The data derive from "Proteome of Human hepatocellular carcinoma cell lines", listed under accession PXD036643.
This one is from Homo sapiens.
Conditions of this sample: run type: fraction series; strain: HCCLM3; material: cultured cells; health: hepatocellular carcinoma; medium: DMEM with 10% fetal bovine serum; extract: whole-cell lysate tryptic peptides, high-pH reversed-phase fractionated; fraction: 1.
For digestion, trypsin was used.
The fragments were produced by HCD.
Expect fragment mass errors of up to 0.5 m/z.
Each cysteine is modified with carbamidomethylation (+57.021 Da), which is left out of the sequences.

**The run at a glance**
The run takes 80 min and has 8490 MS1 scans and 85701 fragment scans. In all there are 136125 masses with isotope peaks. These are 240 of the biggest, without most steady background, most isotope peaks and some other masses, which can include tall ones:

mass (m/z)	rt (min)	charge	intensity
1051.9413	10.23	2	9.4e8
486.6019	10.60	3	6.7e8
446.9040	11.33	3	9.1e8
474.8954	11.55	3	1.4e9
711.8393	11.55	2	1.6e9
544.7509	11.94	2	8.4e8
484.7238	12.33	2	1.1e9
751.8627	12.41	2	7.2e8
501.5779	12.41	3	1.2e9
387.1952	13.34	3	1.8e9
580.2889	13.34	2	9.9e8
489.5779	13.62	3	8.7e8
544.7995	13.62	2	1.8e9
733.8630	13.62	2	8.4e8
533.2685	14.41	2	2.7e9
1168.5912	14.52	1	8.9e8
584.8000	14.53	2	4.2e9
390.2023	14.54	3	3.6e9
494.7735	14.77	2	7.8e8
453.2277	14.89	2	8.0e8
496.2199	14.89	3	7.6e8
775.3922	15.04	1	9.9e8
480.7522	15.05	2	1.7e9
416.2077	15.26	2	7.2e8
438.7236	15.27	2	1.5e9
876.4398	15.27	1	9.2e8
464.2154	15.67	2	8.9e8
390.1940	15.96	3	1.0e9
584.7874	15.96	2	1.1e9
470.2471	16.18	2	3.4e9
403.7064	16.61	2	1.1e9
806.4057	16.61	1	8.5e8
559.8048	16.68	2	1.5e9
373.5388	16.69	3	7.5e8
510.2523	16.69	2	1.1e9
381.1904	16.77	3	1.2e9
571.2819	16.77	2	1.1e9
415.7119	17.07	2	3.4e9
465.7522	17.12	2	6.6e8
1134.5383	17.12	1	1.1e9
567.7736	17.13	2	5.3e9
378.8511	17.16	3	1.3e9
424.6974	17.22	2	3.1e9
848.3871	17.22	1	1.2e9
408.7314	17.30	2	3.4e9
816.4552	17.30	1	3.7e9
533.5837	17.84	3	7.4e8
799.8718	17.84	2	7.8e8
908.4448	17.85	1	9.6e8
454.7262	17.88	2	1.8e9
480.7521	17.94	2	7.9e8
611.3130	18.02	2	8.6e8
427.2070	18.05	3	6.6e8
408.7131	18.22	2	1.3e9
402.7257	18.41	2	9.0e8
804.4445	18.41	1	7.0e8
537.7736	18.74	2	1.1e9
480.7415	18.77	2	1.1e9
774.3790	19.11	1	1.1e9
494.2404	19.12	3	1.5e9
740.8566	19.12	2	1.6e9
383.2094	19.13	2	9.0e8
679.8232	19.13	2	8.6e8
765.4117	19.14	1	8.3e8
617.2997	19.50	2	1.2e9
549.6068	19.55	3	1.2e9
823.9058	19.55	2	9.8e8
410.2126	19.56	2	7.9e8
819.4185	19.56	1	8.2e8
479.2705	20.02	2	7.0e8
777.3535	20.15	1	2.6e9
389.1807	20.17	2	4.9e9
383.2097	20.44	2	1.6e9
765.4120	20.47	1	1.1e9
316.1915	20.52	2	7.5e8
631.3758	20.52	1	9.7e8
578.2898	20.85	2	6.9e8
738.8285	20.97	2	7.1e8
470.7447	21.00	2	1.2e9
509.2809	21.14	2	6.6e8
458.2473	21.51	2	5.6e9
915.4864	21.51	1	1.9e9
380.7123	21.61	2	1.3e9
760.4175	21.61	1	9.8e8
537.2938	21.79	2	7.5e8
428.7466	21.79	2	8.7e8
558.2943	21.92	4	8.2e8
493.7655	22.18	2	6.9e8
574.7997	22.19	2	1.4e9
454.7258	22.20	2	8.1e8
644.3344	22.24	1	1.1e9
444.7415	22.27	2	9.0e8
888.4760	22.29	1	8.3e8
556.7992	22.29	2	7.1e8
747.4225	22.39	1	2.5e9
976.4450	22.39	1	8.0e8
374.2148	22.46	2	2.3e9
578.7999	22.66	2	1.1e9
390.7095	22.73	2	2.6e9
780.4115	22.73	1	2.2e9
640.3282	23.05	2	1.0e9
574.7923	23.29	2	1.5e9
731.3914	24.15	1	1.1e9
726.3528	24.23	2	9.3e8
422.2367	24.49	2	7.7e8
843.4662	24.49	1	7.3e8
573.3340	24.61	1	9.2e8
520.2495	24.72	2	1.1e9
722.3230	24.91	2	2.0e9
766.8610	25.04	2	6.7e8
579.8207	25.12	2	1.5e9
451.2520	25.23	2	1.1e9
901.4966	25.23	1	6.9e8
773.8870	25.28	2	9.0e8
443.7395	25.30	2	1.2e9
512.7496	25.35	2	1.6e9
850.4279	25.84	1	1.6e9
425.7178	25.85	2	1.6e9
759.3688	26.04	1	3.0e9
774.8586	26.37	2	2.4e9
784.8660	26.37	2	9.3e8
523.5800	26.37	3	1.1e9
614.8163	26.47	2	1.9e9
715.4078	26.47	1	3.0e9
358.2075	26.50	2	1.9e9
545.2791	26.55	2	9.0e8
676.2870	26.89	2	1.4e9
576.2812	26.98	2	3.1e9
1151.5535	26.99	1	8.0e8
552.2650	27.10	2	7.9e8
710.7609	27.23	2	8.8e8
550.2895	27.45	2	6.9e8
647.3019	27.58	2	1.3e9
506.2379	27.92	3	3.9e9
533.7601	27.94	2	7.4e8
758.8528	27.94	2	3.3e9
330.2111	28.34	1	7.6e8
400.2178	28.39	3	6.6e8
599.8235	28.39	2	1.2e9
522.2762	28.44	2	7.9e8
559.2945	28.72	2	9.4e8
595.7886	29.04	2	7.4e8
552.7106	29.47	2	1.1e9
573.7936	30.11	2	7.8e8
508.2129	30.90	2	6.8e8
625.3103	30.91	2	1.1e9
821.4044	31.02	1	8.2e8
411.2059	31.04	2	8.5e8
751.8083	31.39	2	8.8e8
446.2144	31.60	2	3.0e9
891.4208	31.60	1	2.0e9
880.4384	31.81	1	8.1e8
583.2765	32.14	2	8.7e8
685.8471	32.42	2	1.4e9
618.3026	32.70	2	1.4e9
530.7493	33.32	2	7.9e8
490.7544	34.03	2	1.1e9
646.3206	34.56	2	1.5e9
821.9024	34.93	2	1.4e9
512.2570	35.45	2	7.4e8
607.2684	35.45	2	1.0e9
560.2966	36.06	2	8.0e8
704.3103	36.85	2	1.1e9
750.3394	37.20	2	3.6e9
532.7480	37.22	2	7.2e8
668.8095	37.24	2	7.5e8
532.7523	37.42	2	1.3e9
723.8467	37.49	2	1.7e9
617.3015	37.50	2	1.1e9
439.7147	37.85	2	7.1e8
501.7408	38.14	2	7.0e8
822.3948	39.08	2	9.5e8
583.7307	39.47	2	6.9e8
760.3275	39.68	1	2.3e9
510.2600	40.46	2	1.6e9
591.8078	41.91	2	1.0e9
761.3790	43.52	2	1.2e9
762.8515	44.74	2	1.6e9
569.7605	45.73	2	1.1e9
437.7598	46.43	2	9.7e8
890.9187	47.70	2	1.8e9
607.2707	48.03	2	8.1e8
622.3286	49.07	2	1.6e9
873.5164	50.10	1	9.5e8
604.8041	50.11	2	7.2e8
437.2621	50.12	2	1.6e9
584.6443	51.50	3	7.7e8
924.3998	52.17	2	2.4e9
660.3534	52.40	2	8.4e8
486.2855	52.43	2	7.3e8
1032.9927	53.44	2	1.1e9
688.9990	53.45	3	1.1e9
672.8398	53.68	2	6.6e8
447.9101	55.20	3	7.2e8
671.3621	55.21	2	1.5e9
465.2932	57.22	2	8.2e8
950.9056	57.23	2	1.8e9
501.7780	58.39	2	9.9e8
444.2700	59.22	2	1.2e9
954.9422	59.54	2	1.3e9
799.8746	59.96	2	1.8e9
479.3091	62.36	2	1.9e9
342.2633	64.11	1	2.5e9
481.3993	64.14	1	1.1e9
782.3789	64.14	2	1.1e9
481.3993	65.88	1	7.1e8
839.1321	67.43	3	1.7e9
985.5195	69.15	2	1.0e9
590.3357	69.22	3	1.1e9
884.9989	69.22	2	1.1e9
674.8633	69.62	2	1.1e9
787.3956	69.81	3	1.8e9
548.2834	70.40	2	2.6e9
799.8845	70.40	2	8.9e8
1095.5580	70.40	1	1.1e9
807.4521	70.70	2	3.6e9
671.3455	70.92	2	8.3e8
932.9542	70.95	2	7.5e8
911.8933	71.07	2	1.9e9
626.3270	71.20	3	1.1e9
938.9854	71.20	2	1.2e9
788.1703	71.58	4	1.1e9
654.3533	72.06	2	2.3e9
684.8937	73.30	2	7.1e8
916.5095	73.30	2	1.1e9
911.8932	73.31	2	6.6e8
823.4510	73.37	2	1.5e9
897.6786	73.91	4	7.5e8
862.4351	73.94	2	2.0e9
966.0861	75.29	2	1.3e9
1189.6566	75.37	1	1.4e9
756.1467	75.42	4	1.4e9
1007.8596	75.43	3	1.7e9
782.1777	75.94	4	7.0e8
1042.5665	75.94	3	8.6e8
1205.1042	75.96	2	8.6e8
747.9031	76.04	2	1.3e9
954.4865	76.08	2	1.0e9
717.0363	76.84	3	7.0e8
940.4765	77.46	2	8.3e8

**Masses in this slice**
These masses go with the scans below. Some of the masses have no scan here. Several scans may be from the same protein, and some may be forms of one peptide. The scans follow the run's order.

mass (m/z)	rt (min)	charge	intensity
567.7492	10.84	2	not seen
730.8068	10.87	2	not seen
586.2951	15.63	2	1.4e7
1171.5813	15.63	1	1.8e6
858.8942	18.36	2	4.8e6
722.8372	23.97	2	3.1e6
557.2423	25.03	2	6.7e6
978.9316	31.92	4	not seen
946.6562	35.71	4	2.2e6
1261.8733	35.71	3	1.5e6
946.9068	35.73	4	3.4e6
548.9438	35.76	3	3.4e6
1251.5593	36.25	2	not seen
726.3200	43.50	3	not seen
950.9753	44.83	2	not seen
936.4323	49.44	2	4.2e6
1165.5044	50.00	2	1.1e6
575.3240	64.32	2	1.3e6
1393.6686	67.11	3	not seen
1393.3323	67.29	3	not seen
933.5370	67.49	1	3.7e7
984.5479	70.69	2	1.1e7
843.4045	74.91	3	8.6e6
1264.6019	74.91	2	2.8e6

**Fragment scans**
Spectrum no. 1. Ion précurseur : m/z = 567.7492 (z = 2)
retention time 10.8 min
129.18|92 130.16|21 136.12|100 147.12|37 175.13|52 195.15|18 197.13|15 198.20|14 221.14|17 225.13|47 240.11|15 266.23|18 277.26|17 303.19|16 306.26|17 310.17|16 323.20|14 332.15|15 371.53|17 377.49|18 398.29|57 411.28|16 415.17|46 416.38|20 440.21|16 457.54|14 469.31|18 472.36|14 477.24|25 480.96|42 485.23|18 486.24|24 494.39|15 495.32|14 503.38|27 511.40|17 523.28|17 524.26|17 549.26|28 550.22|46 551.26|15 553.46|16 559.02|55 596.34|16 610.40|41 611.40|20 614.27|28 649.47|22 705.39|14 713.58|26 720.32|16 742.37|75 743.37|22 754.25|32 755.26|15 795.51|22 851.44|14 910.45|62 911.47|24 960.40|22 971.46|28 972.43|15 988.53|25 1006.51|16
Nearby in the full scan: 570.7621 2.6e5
Peak assignments: 147.12 [y1 +K], 495.32 [y4 +NPH], 720.32 [y6 +PQ], 971.46 [y9 +GGD(+21.98)], 221.14 [b2 +YG], 415.17 [b4 +GD(+21.98)], 754.25 [b7 +PQN], 851.44 [b8 +P], 988.53 [b9 +H], 129.18 [y1-H2O], 266.23 [y2-H2O], 477.24 [y4-H2O], 960.40 [a9], 559.02 [p-H2O++], 755.26 [b7 iso1], 972.43 [y9 iso1]
Likeliest peptide: YGGDPQNPHK + a sodium ion in place of a proton (+21.982 Da) (site open)
ID confidence: probable
Source protein: Large ribosomal subunit protein uL30m (MRPL30, Q8TCC3)

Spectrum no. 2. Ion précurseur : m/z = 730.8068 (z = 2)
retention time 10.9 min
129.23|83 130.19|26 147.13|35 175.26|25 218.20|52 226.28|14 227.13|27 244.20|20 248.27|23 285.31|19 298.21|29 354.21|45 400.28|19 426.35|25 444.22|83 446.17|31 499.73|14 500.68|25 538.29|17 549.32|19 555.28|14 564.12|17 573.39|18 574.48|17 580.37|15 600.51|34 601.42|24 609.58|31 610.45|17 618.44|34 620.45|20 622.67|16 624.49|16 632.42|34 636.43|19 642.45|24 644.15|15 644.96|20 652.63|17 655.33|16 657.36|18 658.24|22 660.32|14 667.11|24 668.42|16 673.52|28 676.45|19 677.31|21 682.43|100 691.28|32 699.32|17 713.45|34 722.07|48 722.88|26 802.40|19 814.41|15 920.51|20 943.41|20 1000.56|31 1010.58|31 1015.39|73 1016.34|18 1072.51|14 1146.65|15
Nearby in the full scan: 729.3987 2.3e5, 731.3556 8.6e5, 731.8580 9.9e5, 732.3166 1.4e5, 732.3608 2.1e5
Peak assignments: none made
Likeliest peptide: unidentified

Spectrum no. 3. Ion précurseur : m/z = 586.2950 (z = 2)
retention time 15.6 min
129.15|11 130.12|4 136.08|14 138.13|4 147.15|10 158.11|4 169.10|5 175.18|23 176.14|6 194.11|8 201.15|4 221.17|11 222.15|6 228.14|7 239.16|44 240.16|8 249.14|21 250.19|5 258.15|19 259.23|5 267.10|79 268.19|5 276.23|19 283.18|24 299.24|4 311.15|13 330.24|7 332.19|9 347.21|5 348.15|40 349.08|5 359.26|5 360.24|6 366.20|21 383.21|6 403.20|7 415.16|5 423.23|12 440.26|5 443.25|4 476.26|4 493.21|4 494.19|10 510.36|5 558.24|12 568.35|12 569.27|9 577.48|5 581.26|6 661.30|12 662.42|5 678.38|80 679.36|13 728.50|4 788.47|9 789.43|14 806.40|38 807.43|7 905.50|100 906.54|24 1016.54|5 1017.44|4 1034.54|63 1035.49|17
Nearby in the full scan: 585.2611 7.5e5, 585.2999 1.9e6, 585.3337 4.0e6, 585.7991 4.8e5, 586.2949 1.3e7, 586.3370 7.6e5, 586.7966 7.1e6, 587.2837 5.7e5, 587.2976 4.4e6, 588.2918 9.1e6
Peak assignments: 175.18 [y1 +R], 276.23 [y2 +T], 347.21 [y3 +A], 510.36 [y4 +Y], 581.26 [y5 +A], 678.38 [y6 +P], 806.40 [y7 +Q], 905.50 [y8 +V], 1034.54 [y9 +E], 267.10 [b2 +HE], 366.20 [b3 +V], 494.19 [b4 +Q], 158.11 [y1-NH3], 258.15 [y2-H2O], 330.24 [y3-NH3], 493.21 [y4-NH3], 661.30 [y6-NH3], 788.47 [y7-H2O], 789.43 [y7-NH3], 1016.54 [y9-H2O], 249.14 [b2-H2O], 348.15 [b3-H2O], 476.26 [b4-H2O], 239.16 [a2], 577.48 [p-H2O++], 136.08 [imm Y], 679.36 [y6 iso1], 906.54 [y8 iso1], 1035.49 [y9 iso1]
Likeliest peptide: HEVQPAYATR
ID confidence: confident
Source protein: Egl nine homolog 1 (EGLN1, Q9GZT9)

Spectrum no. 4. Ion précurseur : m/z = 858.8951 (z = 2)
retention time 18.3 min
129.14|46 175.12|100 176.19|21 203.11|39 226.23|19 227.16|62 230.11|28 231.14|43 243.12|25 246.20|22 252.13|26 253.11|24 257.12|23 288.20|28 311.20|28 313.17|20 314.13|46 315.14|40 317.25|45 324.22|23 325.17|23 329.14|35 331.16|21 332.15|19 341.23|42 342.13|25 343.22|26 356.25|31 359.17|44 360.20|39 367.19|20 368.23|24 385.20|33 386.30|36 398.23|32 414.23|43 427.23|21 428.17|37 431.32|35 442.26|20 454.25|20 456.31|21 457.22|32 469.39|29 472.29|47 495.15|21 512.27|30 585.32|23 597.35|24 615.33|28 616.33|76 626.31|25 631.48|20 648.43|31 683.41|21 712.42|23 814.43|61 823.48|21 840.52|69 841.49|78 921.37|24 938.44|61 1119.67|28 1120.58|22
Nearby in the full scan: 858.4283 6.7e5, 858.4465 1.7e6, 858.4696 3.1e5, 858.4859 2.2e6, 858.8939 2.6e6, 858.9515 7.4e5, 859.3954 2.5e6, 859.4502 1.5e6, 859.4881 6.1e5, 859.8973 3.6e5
Peak assignments: 398.23 [y3 +HNK], 512.27 [y4 +N], 712.42 [y6 +TV], 841.49 [y7 +E], 938.44 [y8 +P], 231.14 [b2 +TE], 648.43 [b6], 129.14 [y1-H2O], 243.12 [y2-H2O], 823.48 [y7-H2O], 921.37 [y8-NH3], 314.13 [b3-H2O], 442.26 [b4-H2O], 631.48 [b6-NH3], 203.11 [a2]
Likeliest peptide: TETQTSMPETVNHNK
ID confidence: confident
Source protein: Ras and Rab interactor 2 (RIN2, Q8WYP3)

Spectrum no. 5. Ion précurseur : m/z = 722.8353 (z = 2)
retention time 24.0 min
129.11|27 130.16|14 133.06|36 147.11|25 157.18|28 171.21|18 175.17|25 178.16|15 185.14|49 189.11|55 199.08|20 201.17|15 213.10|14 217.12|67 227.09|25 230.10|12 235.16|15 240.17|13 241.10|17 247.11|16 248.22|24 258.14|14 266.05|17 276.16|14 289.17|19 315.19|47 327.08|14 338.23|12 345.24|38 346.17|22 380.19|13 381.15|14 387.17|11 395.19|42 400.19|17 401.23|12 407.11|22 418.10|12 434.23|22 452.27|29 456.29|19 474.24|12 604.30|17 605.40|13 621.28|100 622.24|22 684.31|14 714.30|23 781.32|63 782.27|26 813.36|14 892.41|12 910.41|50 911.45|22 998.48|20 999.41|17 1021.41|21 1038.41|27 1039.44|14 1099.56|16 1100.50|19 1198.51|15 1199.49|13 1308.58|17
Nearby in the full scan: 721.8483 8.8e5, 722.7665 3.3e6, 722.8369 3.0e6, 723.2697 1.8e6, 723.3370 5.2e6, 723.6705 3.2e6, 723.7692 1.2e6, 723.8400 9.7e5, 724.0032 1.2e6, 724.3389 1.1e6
Peak assignments: 147.11 [y1 +K], 315.19 [y3 +PA], 452.27 [y4 +H], 813.36 [y7 +VFD], 998.48 [y10 +GGA], 1099.56 [y11 +T], 217.12 [b2 +SE], 346.17 [b3 +E], 129.11 [y1-H2O], 201.17 [y2-NH3], 434.23 [y4-H2O], 199.08 [b2-H2O], 189.11 [a2], 604.30 [a7]
Likeliest peptide: SEETGGAVFDHPAK
ID confidence: confident
Source protein: Cyclin-T1 (CCNT1, O60563)

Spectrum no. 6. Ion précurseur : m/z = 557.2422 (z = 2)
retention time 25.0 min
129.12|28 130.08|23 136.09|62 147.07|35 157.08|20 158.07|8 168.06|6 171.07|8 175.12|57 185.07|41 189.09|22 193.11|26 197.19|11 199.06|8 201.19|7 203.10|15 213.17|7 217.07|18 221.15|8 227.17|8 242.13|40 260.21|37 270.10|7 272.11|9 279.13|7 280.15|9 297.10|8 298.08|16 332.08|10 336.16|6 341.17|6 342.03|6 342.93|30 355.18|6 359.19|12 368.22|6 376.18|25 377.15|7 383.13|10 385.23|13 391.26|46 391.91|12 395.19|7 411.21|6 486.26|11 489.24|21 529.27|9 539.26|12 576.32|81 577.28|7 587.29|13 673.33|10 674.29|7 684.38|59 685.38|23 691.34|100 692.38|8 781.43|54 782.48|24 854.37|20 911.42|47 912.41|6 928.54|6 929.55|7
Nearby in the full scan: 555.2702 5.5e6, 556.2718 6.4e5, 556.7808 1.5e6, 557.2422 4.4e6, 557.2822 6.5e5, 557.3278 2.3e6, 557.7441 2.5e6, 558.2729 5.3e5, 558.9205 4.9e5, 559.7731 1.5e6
Peak assignments: 376.18 [y3 +SNR], 489.24 [y4 +L], 576.32 [y5 +S], 691.34 [y6 +D], 854.37 [y7 +Y], 911.42 [y8 +G], 203.10 [b2 +DS], 260.21 [b3 +G], 157.08 [y1-H2O], 272.11 [y2-NH3], 359.19 [y3-NH3], 673.33 [y6-H2O], 185.07 [b2-H2O], 242.13 [b3-H2O], 395.19 [a4], 175.12 [y1 or a2], 136.09 [imm Y], 377.15 [y3 iso1], 577.28 [y5 iso1], 692.38 [y6 iso1], 912.41 [y8 iso1]
Likeliest peptide: DSGYDSLSNR
ID confidence: confident
Source protein: Ras and Rab interactor 2 (RIN2, Q8WYP3)

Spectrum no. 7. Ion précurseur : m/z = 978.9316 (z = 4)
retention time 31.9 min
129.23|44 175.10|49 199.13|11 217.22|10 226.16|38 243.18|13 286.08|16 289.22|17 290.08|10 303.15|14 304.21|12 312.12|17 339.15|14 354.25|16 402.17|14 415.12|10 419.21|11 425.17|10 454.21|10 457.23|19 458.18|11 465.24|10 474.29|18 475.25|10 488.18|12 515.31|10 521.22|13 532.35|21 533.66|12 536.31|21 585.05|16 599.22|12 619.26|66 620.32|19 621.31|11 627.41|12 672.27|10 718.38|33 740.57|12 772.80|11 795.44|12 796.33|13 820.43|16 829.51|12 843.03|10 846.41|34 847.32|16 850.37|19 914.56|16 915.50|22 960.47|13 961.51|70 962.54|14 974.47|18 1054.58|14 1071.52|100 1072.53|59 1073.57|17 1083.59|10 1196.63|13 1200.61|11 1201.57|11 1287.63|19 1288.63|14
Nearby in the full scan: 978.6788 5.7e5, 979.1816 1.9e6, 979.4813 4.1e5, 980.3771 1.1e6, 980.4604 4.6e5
Peak assignments: 175.10 [y1 +R], 312.12 [y2 +H], 475.25 [y3 +Y], 532.35 [y4 +G], 619.26 [y5 +S], 718.38 [y6 +V], 846.41 [y7 +Q], 974.47 [y8 +Q], 1071.52 [y9 +P], 1200.61 [y10 +E], 1287.63 [y11 +S], 961.51 [y17++], 457.23 [b4], 795.44 [b7 +PQI], 1083.59 [b9 +CQ], 1196.63 [b10 +L], 536.31 [b5-H2O or y9++], 620.32 [y5 iso1], 847.32 [y7 iso1], 1072.53 [y9 iso1], 1201.57 [y10 iso1], 1288.63 [y11 iso1]
Likeliest peptide: KEAKPQICQLSESSDSSDSESDSESEPQQVSGYHR as its M+1 isotope
ID confidence: confident
Source protein: U3 small nucleolar RNA-associated protein 25 homolog (UTP25, Q68CQ4)

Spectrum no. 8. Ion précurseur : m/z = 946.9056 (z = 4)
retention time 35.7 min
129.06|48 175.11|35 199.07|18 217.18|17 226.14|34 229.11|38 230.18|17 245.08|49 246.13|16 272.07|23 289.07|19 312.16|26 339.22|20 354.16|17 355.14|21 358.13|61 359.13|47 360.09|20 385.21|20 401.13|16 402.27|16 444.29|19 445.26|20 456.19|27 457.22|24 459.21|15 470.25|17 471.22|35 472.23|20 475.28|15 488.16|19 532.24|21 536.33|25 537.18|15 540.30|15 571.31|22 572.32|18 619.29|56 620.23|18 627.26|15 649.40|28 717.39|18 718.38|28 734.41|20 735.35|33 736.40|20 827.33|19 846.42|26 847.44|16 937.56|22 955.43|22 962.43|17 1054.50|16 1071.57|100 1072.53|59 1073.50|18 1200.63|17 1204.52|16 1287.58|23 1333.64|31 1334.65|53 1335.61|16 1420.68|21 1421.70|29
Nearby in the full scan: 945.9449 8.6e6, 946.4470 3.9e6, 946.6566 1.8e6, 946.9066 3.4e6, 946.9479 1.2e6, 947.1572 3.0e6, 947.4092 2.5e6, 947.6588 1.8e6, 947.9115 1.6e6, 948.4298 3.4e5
Peak assignments: 175.11 [y1 +R], 312.16 [y2 +H], 475.28 [y3 +Y], 532.24 [y4 +G], 619.29 [y5 +S], 718.38 [y6 +V], 846.42 [y7 +Q], 1071.57 [y9 +PQ], 1200.63 [y10 +E], 1287.58 [y11 +S], 827.33 [b7], 955.43 [b8 +Q], 1054.50 [y9-NH3], 649.40 [b6-H2O], 536.33 [y9++ or b5-H2O], 620.23 [y5 iso1], 847.44 [y7 iso1], 1072.53 [y9 iso1]
Likeliest peptide: EAKPQICQLSESSDSSDSESDSESEPQQVSGYHR as its M+1 isotope
ID confidence: probable
Source protein: U3 small nucleolar RNA-associated protein 25 homolog (UTP25, Q68CQ4)

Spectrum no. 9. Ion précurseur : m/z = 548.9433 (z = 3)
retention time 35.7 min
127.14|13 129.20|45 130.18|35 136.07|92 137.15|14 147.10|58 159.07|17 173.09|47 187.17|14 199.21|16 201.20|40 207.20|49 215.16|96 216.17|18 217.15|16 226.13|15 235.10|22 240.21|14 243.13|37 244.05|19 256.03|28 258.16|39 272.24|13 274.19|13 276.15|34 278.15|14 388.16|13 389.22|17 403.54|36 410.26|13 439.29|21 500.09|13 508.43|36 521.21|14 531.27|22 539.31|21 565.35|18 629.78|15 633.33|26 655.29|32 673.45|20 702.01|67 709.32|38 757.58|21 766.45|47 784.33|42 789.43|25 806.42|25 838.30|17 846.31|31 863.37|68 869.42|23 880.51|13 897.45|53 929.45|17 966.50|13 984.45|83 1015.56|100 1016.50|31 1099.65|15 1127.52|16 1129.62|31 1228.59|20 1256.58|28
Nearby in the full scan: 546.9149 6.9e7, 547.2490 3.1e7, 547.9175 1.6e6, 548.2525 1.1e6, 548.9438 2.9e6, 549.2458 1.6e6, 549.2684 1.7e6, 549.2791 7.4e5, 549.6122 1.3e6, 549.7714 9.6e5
Peak assignments: 147.10 [y1 +K], 276.15 [y2 +E], 389.22 [y3 +L], 633.33 [y5 +PF], 789.43 [y6 +R], 1015.56 [y8 +PE], 508.43 [y8++], 1129.62 [y9 +N], 565.35 [y9++], 629.78 [y10++ +E], 673.45 [y11++ +S], 702.01 [y12++ +G], 766.45 [y13++ +E], 243.13 [b2 +IE], 1256.58 [b11], 129.20 [y1-H2O], 757.58 [y13-H2O++], 709.32 [b7-H2O], 215.16 [a2], 272.24 [a3], 1016.50 [y8 iso1]
Likeliest peptide: IEGSENPERPFLEK
ID confidence: confident
Source protein: Cyclin-T1 (CCNT1, O60563)

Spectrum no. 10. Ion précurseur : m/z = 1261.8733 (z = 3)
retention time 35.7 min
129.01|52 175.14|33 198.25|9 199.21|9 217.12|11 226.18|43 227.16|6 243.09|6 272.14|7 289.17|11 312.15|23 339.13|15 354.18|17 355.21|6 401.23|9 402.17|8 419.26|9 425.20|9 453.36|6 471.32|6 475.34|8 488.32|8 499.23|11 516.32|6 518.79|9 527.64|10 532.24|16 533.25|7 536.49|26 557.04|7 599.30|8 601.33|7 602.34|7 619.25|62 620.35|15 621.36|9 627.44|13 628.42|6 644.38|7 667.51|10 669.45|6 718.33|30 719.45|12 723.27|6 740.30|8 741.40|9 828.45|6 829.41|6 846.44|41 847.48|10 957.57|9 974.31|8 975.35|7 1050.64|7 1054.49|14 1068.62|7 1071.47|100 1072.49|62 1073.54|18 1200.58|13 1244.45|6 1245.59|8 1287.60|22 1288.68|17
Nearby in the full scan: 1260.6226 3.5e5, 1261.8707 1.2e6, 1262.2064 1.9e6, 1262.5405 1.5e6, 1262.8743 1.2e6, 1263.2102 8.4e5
Peak assignments: 175.14 [y1 +R], 312.15 [y2 +H], 475.34 [y3 +Y], 532.24 [y4 +G], 619.25 [y5 +S], 718.33 [y6 +V], 846.44 [y7 +Q], 974.31 [y8 +Q], 1071.47 [y9 +P], 536.49 [y9++], 1200.58 [y10 +E], 1287.60 [y11 +S], 644.38 [y11++], 1068.62 [b9], 602.34 [y5-NH3], 828.45 [y7-H2O], 1054.49 [y9-NH3], 1050.64 [b9-H2O], 533.25 [y4 iso1], 620.35 [y5 iso1], 719.45 [y6 iso1], 847.48 [y7 iso1], 1072.49 [y9 iso1], 1288.68 [y11 iso1]
Likeliest peptide: EAKPQICQLSESSDSSDSESDSESEPQQVSGYHR
ID confidence: probable
Source protein: U3 small nucleolar RNA-associated protein 25 homolog (UTP25, Q68CQ4)

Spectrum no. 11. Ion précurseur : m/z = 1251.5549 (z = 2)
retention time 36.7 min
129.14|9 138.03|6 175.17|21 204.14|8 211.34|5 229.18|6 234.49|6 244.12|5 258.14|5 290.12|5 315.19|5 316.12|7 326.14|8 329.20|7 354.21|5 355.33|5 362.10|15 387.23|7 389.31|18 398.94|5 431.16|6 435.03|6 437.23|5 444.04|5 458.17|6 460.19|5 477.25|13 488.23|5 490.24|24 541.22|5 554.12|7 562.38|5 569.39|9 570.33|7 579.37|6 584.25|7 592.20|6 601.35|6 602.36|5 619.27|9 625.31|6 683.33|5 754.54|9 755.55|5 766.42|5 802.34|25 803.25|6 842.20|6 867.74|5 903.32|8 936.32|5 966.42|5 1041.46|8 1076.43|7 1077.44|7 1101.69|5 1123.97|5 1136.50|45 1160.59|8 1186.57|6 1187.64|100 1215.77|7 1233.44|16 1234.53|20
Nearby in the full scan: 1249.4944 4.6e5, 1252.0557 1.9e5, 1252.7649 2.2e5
Peak assignments: 362.10 [y4], 477.25 [y5 +D], 592.20 [y6 +D], 802.34 [y8 +PL], 903.32 [y9 +T], 387.23 [b4], 488.23 [b5 +T], 625.31 [b6 +H], 754.54 [b7 +E], 1041.46 [b10 +N(+0.98)GD], 129.14 [y1-H2O], 1136.50 [b11-H2O], 244.12 [a3], 755.55 [b7 iso1], 803.25 [y8 iso1]
Likeliest peptide: AVTDTHEN(+0.98)GDLGTASETPLDDGASK
ID confidence: probable
Source protein: Golgi-associated PDZ and coiled-coil motif-containing protein (GOPC, Q9HD26)

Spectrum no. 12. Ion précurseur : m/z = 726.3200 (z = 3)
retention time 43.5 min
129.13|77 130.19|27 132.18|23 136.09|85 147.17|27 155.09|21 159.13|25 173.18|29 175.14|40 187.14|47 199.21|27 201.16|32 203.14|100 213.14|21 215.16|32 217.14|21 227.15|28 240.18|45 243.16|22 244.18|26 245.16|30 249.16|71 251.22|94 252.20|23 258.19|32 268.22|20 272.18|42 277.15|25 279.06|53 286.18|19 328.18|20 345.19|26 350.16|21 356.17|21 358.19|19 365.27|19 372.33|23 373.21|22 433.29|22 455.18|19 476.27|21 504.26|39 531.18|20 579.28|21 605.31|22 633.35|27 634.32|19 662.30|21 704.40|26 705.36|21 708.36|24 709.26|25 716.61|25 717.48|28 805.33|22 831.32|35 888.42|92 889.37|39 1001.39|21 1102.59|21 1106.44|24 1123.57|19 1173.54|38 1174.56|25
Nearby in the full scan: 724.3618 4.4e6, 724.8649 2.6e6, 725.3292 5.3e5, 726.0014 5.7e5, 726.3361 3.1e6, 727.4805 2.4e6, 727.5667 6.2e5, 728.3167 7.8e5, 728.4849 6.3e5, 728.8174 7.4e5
Peak assignments: 147.17 [y1 +K], 173.18 [y3++ +VV], 633.35 [y5 +CK], 258.19 [b2 +QE], 251.22 [b4++ +DK], 704.40 [b13++], 129.13 [y1-H2O], 328.18 [y3-NH3], 240.18 [b2-H2O], 356.17 [b3-NH3], 345.19 [y3 or a3]
Likeliest peptide: QEDKCGVCGGDNSHCKVVK
ID confidence: probable
Source protein: A disintegrin and metalloproteinase with thrombospondin motifs 2 (ADAMTS2, O95450)

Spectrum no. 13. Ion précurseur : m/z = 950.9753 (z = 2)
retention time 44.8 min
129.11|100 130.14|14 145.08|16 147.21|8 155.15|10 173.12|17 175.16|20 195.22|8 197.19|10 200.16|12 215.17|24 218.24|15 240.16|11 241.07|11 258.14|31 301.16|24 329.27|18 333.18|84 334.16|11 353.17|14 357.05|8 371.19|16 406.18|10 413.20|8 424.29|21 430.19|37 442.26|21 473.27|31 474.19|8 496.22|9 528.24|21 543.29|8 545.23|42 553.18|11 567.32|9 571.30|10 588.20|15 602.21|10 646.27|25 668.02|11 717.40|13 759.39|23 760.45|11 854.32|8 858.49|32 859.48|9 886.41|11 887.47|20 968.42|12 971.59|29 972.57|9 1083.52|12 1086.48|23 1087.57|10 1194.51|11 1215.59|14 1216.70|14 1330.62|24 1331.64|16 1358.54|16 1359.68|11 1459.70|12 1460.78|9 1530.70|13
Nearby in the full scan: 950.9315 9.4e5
Peak assignments: 175.16 [y1 +R], 333.18 [y3 +GT], 545.23 [y5 +PD], 646.27 [y6 +T], 759.39 [y7 +L], 858.49 [y8 +V], 971.59 [y9 +I], 1086.48 [y10 +D], 1215.59 [y11 +E], 1330.62 [y12 +D], 1459.70 [y13 +E], 1530.70 [y14 +A], 886.41 [y16++ +LK], 371.19 [b3 +ELK], 442.26 [b4 +A], 571.30 [b5 +E], 258.14 [y2-H2O], 528.24 [y5-NH3], 353.17 [b3-H2O], 424.29 [b4-H2O], 215.17 [a2], 543.29 [a5], 430.19 [y8++ or y4-H2O], 760.45 [y7 iso1], 859.48 [y8 iso1], 972.57 [y9 iso1], 1087.57 [y10 iso1], 1331.64 [y12 iso1], 1460.78 [y13 iso1]
Likeliest peptide: ELKAEDEDIVLTPDGTR
ID confidence: probable
Source protein: a variant or close relative of Partitioning defective 3 homolog (PARD3, Q8TEW0)

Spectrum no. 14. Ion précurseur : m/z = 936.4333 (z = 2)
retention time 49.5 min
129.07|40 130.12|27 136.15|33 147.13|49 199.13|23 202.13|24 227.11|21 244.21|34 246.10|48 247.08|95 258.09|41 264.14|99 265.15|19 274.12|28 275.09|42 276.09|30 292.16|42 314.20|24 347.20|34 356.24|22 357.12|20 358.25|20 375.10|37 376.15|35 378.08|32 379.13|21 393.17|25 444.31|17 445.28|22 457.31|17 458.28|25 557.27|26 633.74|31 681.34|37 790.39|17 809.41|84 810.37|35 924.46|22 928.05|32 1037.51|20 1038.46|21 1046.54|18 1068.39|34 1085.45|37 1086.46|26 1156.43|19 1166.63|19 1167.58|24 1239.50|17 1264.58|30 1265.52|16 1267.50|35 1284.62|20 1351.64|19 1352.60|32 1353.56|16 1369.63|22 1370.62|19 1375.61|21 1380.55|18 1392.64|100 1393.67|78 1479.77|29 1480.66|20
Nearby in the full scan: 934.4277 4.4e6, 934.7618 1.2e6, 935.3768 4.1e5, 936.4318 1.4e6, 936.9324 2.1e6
Peak assignments: 147.13 [y1 +K], 347.20 [y3 +AE], 924.46 [y8], 1037.51 [y9 +I], 1166.63 [y10 +E], 1392.64 [y12 +PE], 1479.77 [y13 +S], 292.16 [b2 +QY], 393.17 [b3 +T], 1085.45 [b9], 1156.43 [b10 +A], 1284.62 [b11 +Q], 129.07 [y1-H2O], 457.31 [y4-H2O], 458.28 [y4-NH3], 1375.61 [y12-NH3], 274.12 [b2-H2O], 275.09 [b2-NH3], 375.10 [b3-H2O], 1068.39 [b9-NH3], 1267.50 [b11-NH3], 1380.55 [b12-NH3], 264.14 [a2], 1369.63 [a12], 136.15 [imm Y], 1086.46 [b9 iso1], 1393.67 [y12 iso1], 1480.66 [y13 iso1]
Likeliest peptide: QYTSPEEIDAQLQAEK with a sodium ion in place of a proton (+21.982 Da) (unlocalised)
ID confidence: probable
Source protein: 28 kDa heat- and acid-stable phosphoprotein (PDAP1, Q13442)

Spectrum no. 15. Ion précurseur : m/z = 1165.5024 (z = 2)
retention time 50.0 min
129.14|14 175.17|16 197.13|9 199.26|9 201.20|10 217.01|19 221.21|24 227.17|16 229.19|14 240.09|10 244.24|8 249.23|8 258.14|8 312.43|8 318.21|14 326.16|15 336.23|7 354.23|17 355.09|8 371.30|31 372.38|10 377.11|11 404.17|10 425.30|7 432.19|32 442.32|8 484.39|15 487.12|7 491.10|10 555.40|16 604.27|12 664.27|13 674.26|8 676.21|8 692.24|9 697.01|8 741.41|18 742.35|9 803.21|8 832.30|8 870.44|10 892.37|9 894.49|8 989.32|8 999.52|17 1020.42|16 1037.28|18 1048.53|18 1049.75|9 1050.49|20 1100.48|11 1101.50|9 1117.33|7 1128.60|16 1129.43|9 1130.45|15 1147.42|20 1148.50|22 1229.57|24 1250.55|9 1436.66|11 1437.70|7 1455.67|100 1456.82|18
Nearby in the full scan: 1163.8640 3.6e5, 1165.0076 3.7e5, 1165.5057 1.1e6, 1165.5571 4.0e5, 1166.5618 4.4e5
Peak assignments: 175.17 [y1 +R], 371.30 [y3 +PV], 484.39 [y4 +L], 555.40 [y5 +A], 741.41 [y7 +GE], 870.44 [y8 +E], 999.52 [y9 +E], 1128.60 [y10 +E], 1229.57 [y11 +T], 1455.67 [y13 +PE], 249.23 [b2 +TF], 336.23 [b3 +S], 1101.50 [b9], 354.23 [y3-NH3], 318.21 [b3-H2O], 221.21 [a2], 372.38 [y3 iso1], 742.35 [y7 iso1], 1129.43 [y10 iso1], 1456.82 [y13 iso1]
Likeliest peptide: TFSECSYPETEEEGEALPVR
ID confidence: confident
Source protein: DENN domain-containing protein 2B (DENND2B, P78524)

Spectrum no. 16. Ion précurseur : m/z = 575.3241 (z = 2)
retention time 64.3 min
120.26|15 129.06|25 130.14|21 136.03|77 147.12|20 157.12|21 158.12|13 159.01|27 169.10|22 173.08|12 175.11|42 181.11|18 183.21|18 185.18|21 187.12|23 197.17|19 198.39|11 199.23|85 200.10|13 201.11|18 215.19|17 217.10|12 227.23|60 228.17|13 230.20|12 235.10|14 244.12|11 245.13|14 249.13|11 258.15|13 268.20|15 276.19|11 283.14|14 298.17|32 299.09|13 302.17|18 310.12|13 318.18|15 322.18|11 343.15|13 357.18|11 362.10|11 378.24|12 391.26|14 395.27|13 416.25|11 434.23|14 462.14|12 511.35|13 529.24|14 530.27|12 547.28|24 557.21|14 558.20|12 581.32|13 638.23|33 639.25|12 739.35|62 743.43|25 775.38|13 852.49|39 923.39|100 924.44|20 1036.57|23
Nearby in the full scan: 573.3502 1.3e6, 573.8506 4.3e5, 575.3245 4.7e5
Peak assignments: 175.11 [y1 +R], 395.27 [y3 +GY], 581.32 [y4 +W], 638.23 [y5 +G], 739.35 [y6 +T], 852.49 [y7 +L], 923.39 [y8 +A], 1036.57 [y9 +L], 227.23 [b2 +IL], 298.17 [b3 +A], 157.12 [y1-H2O], 199.23 [a2], 136.03 [imm Y], 159.01 [imm W], 639.25 [y5 iso1], 924.44 [y8 iso1]
Likeliest peptide: ILALTGWGYR
ID confidence: confident
Source protein: Maspardin (SPG21, Q9NZD8)

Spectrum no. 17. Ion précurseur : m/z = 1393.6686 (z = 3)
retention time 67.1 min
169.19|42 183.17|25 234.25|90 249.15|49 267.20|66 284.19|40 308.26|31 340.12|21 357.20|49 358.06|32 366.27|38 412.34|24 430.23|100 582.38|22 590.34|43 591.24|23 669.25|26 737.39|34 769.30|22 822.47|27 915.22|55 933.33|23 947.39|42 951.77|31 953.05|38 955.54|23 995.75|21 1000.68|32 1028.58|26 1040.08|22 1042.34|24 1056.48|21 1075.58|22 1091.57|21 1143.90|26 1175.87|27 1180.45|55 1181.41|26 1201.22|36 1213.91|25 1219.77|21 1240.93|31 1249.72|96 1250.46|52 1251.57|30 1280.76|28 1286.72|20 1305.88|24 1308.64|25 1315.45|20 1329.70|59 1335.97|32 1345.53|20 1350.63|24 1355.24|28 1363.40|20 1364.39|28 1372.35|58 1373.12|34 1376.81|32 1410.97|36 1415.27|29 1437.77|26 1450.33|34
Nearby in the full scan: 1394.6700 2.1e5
Peak assignments: 234.25 [y2 +SK], 430.23 [y4 +PV], 590.34 [y5 +C], 737.39 [y6 +F], 947.39 [y8 +PL], 955.54 [y17++], 1450.33 [y26++], 1350.63 [y36+++], 267.20 [b2 +EH], 366.27 [b3 +V], 1180.45 [b10], 1249.72 [b22++], 1315.45 [b23++ +M], 1372.35 [b24++ +N], 915.22 [b24+++], 953.05 [b25+++ +I], 1250.46 [b33+++], 412.34 [y4-H2O], 249.15 [b2-H2O], 1363.40 [b24-H2O++], 1181.41 [b10 iso1]
Likeliest peptide: EHVIDAFRPDVTSSSFQRPVNDMNIASGCPLFCPVSK as its M+1 isotope
ID confidence: probable
Source protein: TNF receptor-associated factor 2 (TRAF2, Q12933)

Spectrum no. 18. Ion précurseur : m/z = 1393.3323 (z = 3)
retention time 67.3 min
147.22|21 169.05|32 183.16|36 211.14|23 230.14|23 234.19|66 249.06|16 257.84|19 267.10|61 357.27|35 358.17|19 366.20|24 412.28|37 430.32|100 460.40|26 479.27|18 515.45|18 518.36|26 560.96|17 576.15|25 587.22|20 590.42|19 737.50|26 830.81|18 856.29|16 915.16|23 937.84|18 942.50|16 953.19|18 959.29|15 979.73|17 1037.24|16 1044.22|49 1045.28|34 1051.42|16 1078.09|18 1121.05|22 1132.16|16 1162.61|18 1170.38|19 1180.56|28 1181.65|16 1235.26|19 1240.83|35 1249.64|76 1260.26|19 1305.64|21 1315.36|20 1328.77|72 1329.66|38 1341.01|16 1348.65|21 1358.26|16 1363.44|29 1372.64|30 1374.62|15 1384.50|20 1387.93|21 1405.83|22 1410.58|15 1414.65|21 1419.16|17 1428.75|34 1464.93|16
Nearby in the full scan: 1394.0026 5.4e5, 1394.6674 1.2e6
Peak assignments: 147.22 [y1 +K], 234.19 [y2 +S], 430.32 [y4 +PV], 590.42 [y5 +C], 737.50 [y6 +F], 267.10 [b2 +EH], 366.20 [b3 +V], 479.27 [b4 +I], 1180.56 [b10], 959.29 [b17++], 1037.24 [b18++ +R], 1249.64 [b22++], 1315.36 [b23++ +M], 1372.64 [b24++ +N], 915.16 [b24+++], 1428.75 [b25++ +I], 1078.09 [b29+++], 1305.64 [y12-NH3], 1260.26 [y22-H2O++], 249.06 [b2-H2O], 1162.61 [b10-H2O], 1240.83 [b22-H2O++], 1181.65 [b10 iso1]
Likeliest peptide: EHVIDAFRPDVTSSSFQRPVNDMNIASGCPLFCPVSK
ID confidence: probable
Source protein: TNF receptor-associated factor 2 (TRAF2, Q12933)

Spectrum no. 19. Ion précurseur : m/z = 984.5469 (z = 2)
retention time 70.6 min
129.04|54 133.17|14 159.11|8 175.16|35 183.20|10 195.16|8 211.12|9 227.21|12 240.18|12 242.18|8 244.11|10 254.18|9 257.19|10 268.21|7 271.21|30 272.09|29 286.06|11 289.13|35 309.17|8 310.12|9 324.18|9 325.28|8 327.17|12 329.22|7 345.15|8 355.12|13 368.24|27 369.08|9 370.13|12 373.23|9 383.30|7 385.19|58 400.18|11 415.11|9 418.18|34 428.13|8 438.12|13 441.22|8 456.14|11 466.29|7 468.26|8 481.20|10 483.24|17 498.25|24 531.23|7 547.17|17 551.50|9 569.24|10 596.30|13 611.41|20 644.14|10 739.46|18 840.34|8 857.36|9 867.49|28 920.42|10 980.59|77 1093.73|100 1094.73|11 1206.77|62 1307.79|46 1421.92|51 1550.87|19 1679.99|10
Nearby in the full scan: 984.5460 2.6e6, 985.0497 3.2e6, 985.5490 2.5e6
Peak assignments: 175.16 [y1 +R], 385.19 [y3 +PL], 498.25 [y4 +L], 611.41 [y5 +L], 739.46 [y6 +Q], 867.49 [y7 +Q], 980.59 [y8 +L], 1093.73 [y9 +I], 1206.77 [y10 +I], 1307.79 [y11 +T], 1421.92 [y12 +N], 1550.87 [y13 +E], 1679.99 [y14 +E], 289.13 [b2 +CK], 418.18 [b3 +E], 547.17 [b4 +E], 551.50 [b9++], 368.24 [y3-NH3], 481.20 [y4-NH3], 400.18 [b3-H2O], 644.14 [b5-NH3], 857.36 [b7-H2O], 271.21 [y2-NH3 or b2-H2O], 369.08 [y3-NH3 iso1], 1094.73 [y9 iso1]
Likeliest peptide: CKEENTIILQQLLPLR
ID confidence: confident
Source protein: Neurolysin, mitochondrial (NLN, Q9BYT8)

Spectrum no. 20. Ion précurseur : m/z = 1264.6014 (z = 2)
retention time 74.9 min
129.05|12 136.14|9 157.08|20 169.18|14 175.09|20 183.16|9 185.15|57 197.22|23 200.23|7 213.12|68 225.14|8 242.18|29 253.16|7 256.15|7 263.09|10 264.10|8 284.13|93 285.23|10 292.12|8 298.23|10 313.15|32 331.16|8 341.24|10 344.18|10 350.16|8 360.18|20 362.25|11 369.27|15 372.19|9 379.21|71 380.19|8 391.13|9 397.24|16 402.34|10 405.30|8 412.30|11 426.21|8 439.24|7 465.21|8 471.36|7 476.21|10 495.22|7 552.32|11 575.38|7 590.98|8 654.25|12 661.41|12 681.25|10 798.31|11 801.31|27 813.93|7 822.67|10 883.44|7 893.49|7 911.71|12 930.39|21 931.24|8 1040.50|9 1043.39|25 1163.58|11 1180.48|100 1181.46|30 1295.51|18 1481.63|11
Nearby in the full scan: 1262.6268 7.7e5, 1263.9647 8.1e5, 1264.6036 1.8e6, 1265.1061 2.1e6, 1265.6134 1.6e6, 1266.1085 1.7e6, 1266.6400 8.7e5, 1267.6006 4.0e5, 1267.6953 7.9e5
Peak assignments: 175.09 [y1 +R], 379.21 [y3 +GF], 654.25 [y5 +CD], 801.31 [y6 +F], 930.39 [y7 +E], 1043.39 [y8 +L], 1180.48 [y9 +H], 1295.51 [y10 +D], 1481.63 [y11 +W], 213.12 [b2 +VI], 284.13 [b3 +A], 397.24 [b4 +L], 157.08 [y1-H2O], 362.25 [y3-NH3], 476.21 [y4-H2O], 813.93 [y12-H2O++], 185.15 [a2], 256.15 [a3], 369.27 [a4], 136.14 [imm Y], 931.24 [y7 iso1], 1181.46 [y9 iso1]
Likeliest peptide: VIALQYPVYWDHLEFCDGFR
ID confidence: confident
Source protein: Maspardin (SPG21, Q9NZD8)

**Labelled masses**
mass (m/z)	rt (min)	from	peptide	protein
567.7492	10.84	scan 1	YGGDPQNPHK with a sodium ion in place of a proton (+21.982 Da) (unlocalised)	MRPL30
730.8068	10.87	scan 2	not assigned	-
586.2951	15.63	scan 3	HEVQPAYATR	EGLN1
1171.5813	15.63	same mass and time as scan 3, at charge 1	HEVQPAYATR	EGLN1
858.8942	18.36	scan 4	TETQTSMPETVNHNK	RIN2
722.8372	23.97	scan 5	SEETGGAVFDHPAK	CCNT1
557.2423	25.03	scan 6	DSGYDSLSNR	RIN2
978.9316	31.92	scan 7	KEAKPQICQLSESSDSSDSESDSESEPQQVSGYHR as its M+1 isotope	UTP25
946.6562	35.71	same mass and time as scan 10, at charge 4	EAKPQICQLSESSDSSDSESDSESEPQQVSGYHR	UTP25
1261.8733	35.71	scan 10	EAKPQICQLSESSDSSDSESDSESEPQQVSGYHR	UTP25
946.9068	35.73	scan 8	EAKPQICQLSESSDSSDSESDSESEPQQVSGYHR as its M+1 isotope	UTP25
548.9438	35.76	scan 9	IEGSENPERPFLEK	CCNT1
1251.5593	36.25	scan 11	AVTDTHEN(+0.98)GDLGTASETPLDDGASK	GOPC
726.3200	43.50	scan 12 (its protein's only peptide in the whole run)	QEDKCGVCGGDNSHCKVVK	ADAMTS2 (rests on one peptide)
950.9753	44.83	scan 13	ELKAEDEDIVLTPDGTR	a variant or close relative of PARD3
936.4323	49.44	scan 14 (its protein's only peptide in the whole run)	QYTSPEEIDAQLQAEK and a sodium ion in place of a proton (+21.982 Da), position not fixed by the fragments	PDAP1 (rests on one peptide)
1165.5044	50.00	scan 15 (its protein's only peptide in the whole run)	TFSECSYPETEEEGEALPVR	DENND2B (rests on one peptide)
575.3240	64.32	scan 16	ILALTGWGYR	SPG21
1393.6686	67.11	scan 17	EHVIDAFRPDVTSSSFQRPVNDMNIASGCPLFCPVSK as its M+1 isotope	TRAF2
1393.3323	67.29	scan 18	EHVIDAFRPDVTSSSFQRPVNDMNIASGCPLFCPVSK	TRAF2
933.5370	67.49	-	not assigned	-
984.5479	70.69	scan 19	CKEENTIILQQLLPLR	NLN
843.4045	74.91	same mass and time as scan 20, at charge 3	VIALQYPVYWDHLEFCDGFR	SPG21
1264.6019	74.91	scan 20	VIALQYPVYWDHLEFCDGFR	SPG21

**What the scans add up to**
- Scans 4 and 6: 2 peptides of Ras and Rab interactor 2 (RIN2, Q8WYP3). These scans cover residues 74-83 and 328-342 of its 895 residues.
- Scans 5 and 9: 2 peptides of Cyclin-T1 (CCNT1, O60563). These scans cover residues 441-454 and 577-590 of its 726 residues.
- Scans 7, 8 and 10: 2 peptides of U3 small nucleolar RNA-associated protein 25 homolog (UTP25, Q68CQ4). These scans cover residues 40-74 of its 756 residues.
- Scans 16 and 20: 2 peptides of Maspardin (SPG21, Q9NZD8). These scans cover residues 63-92 of its 308 residues.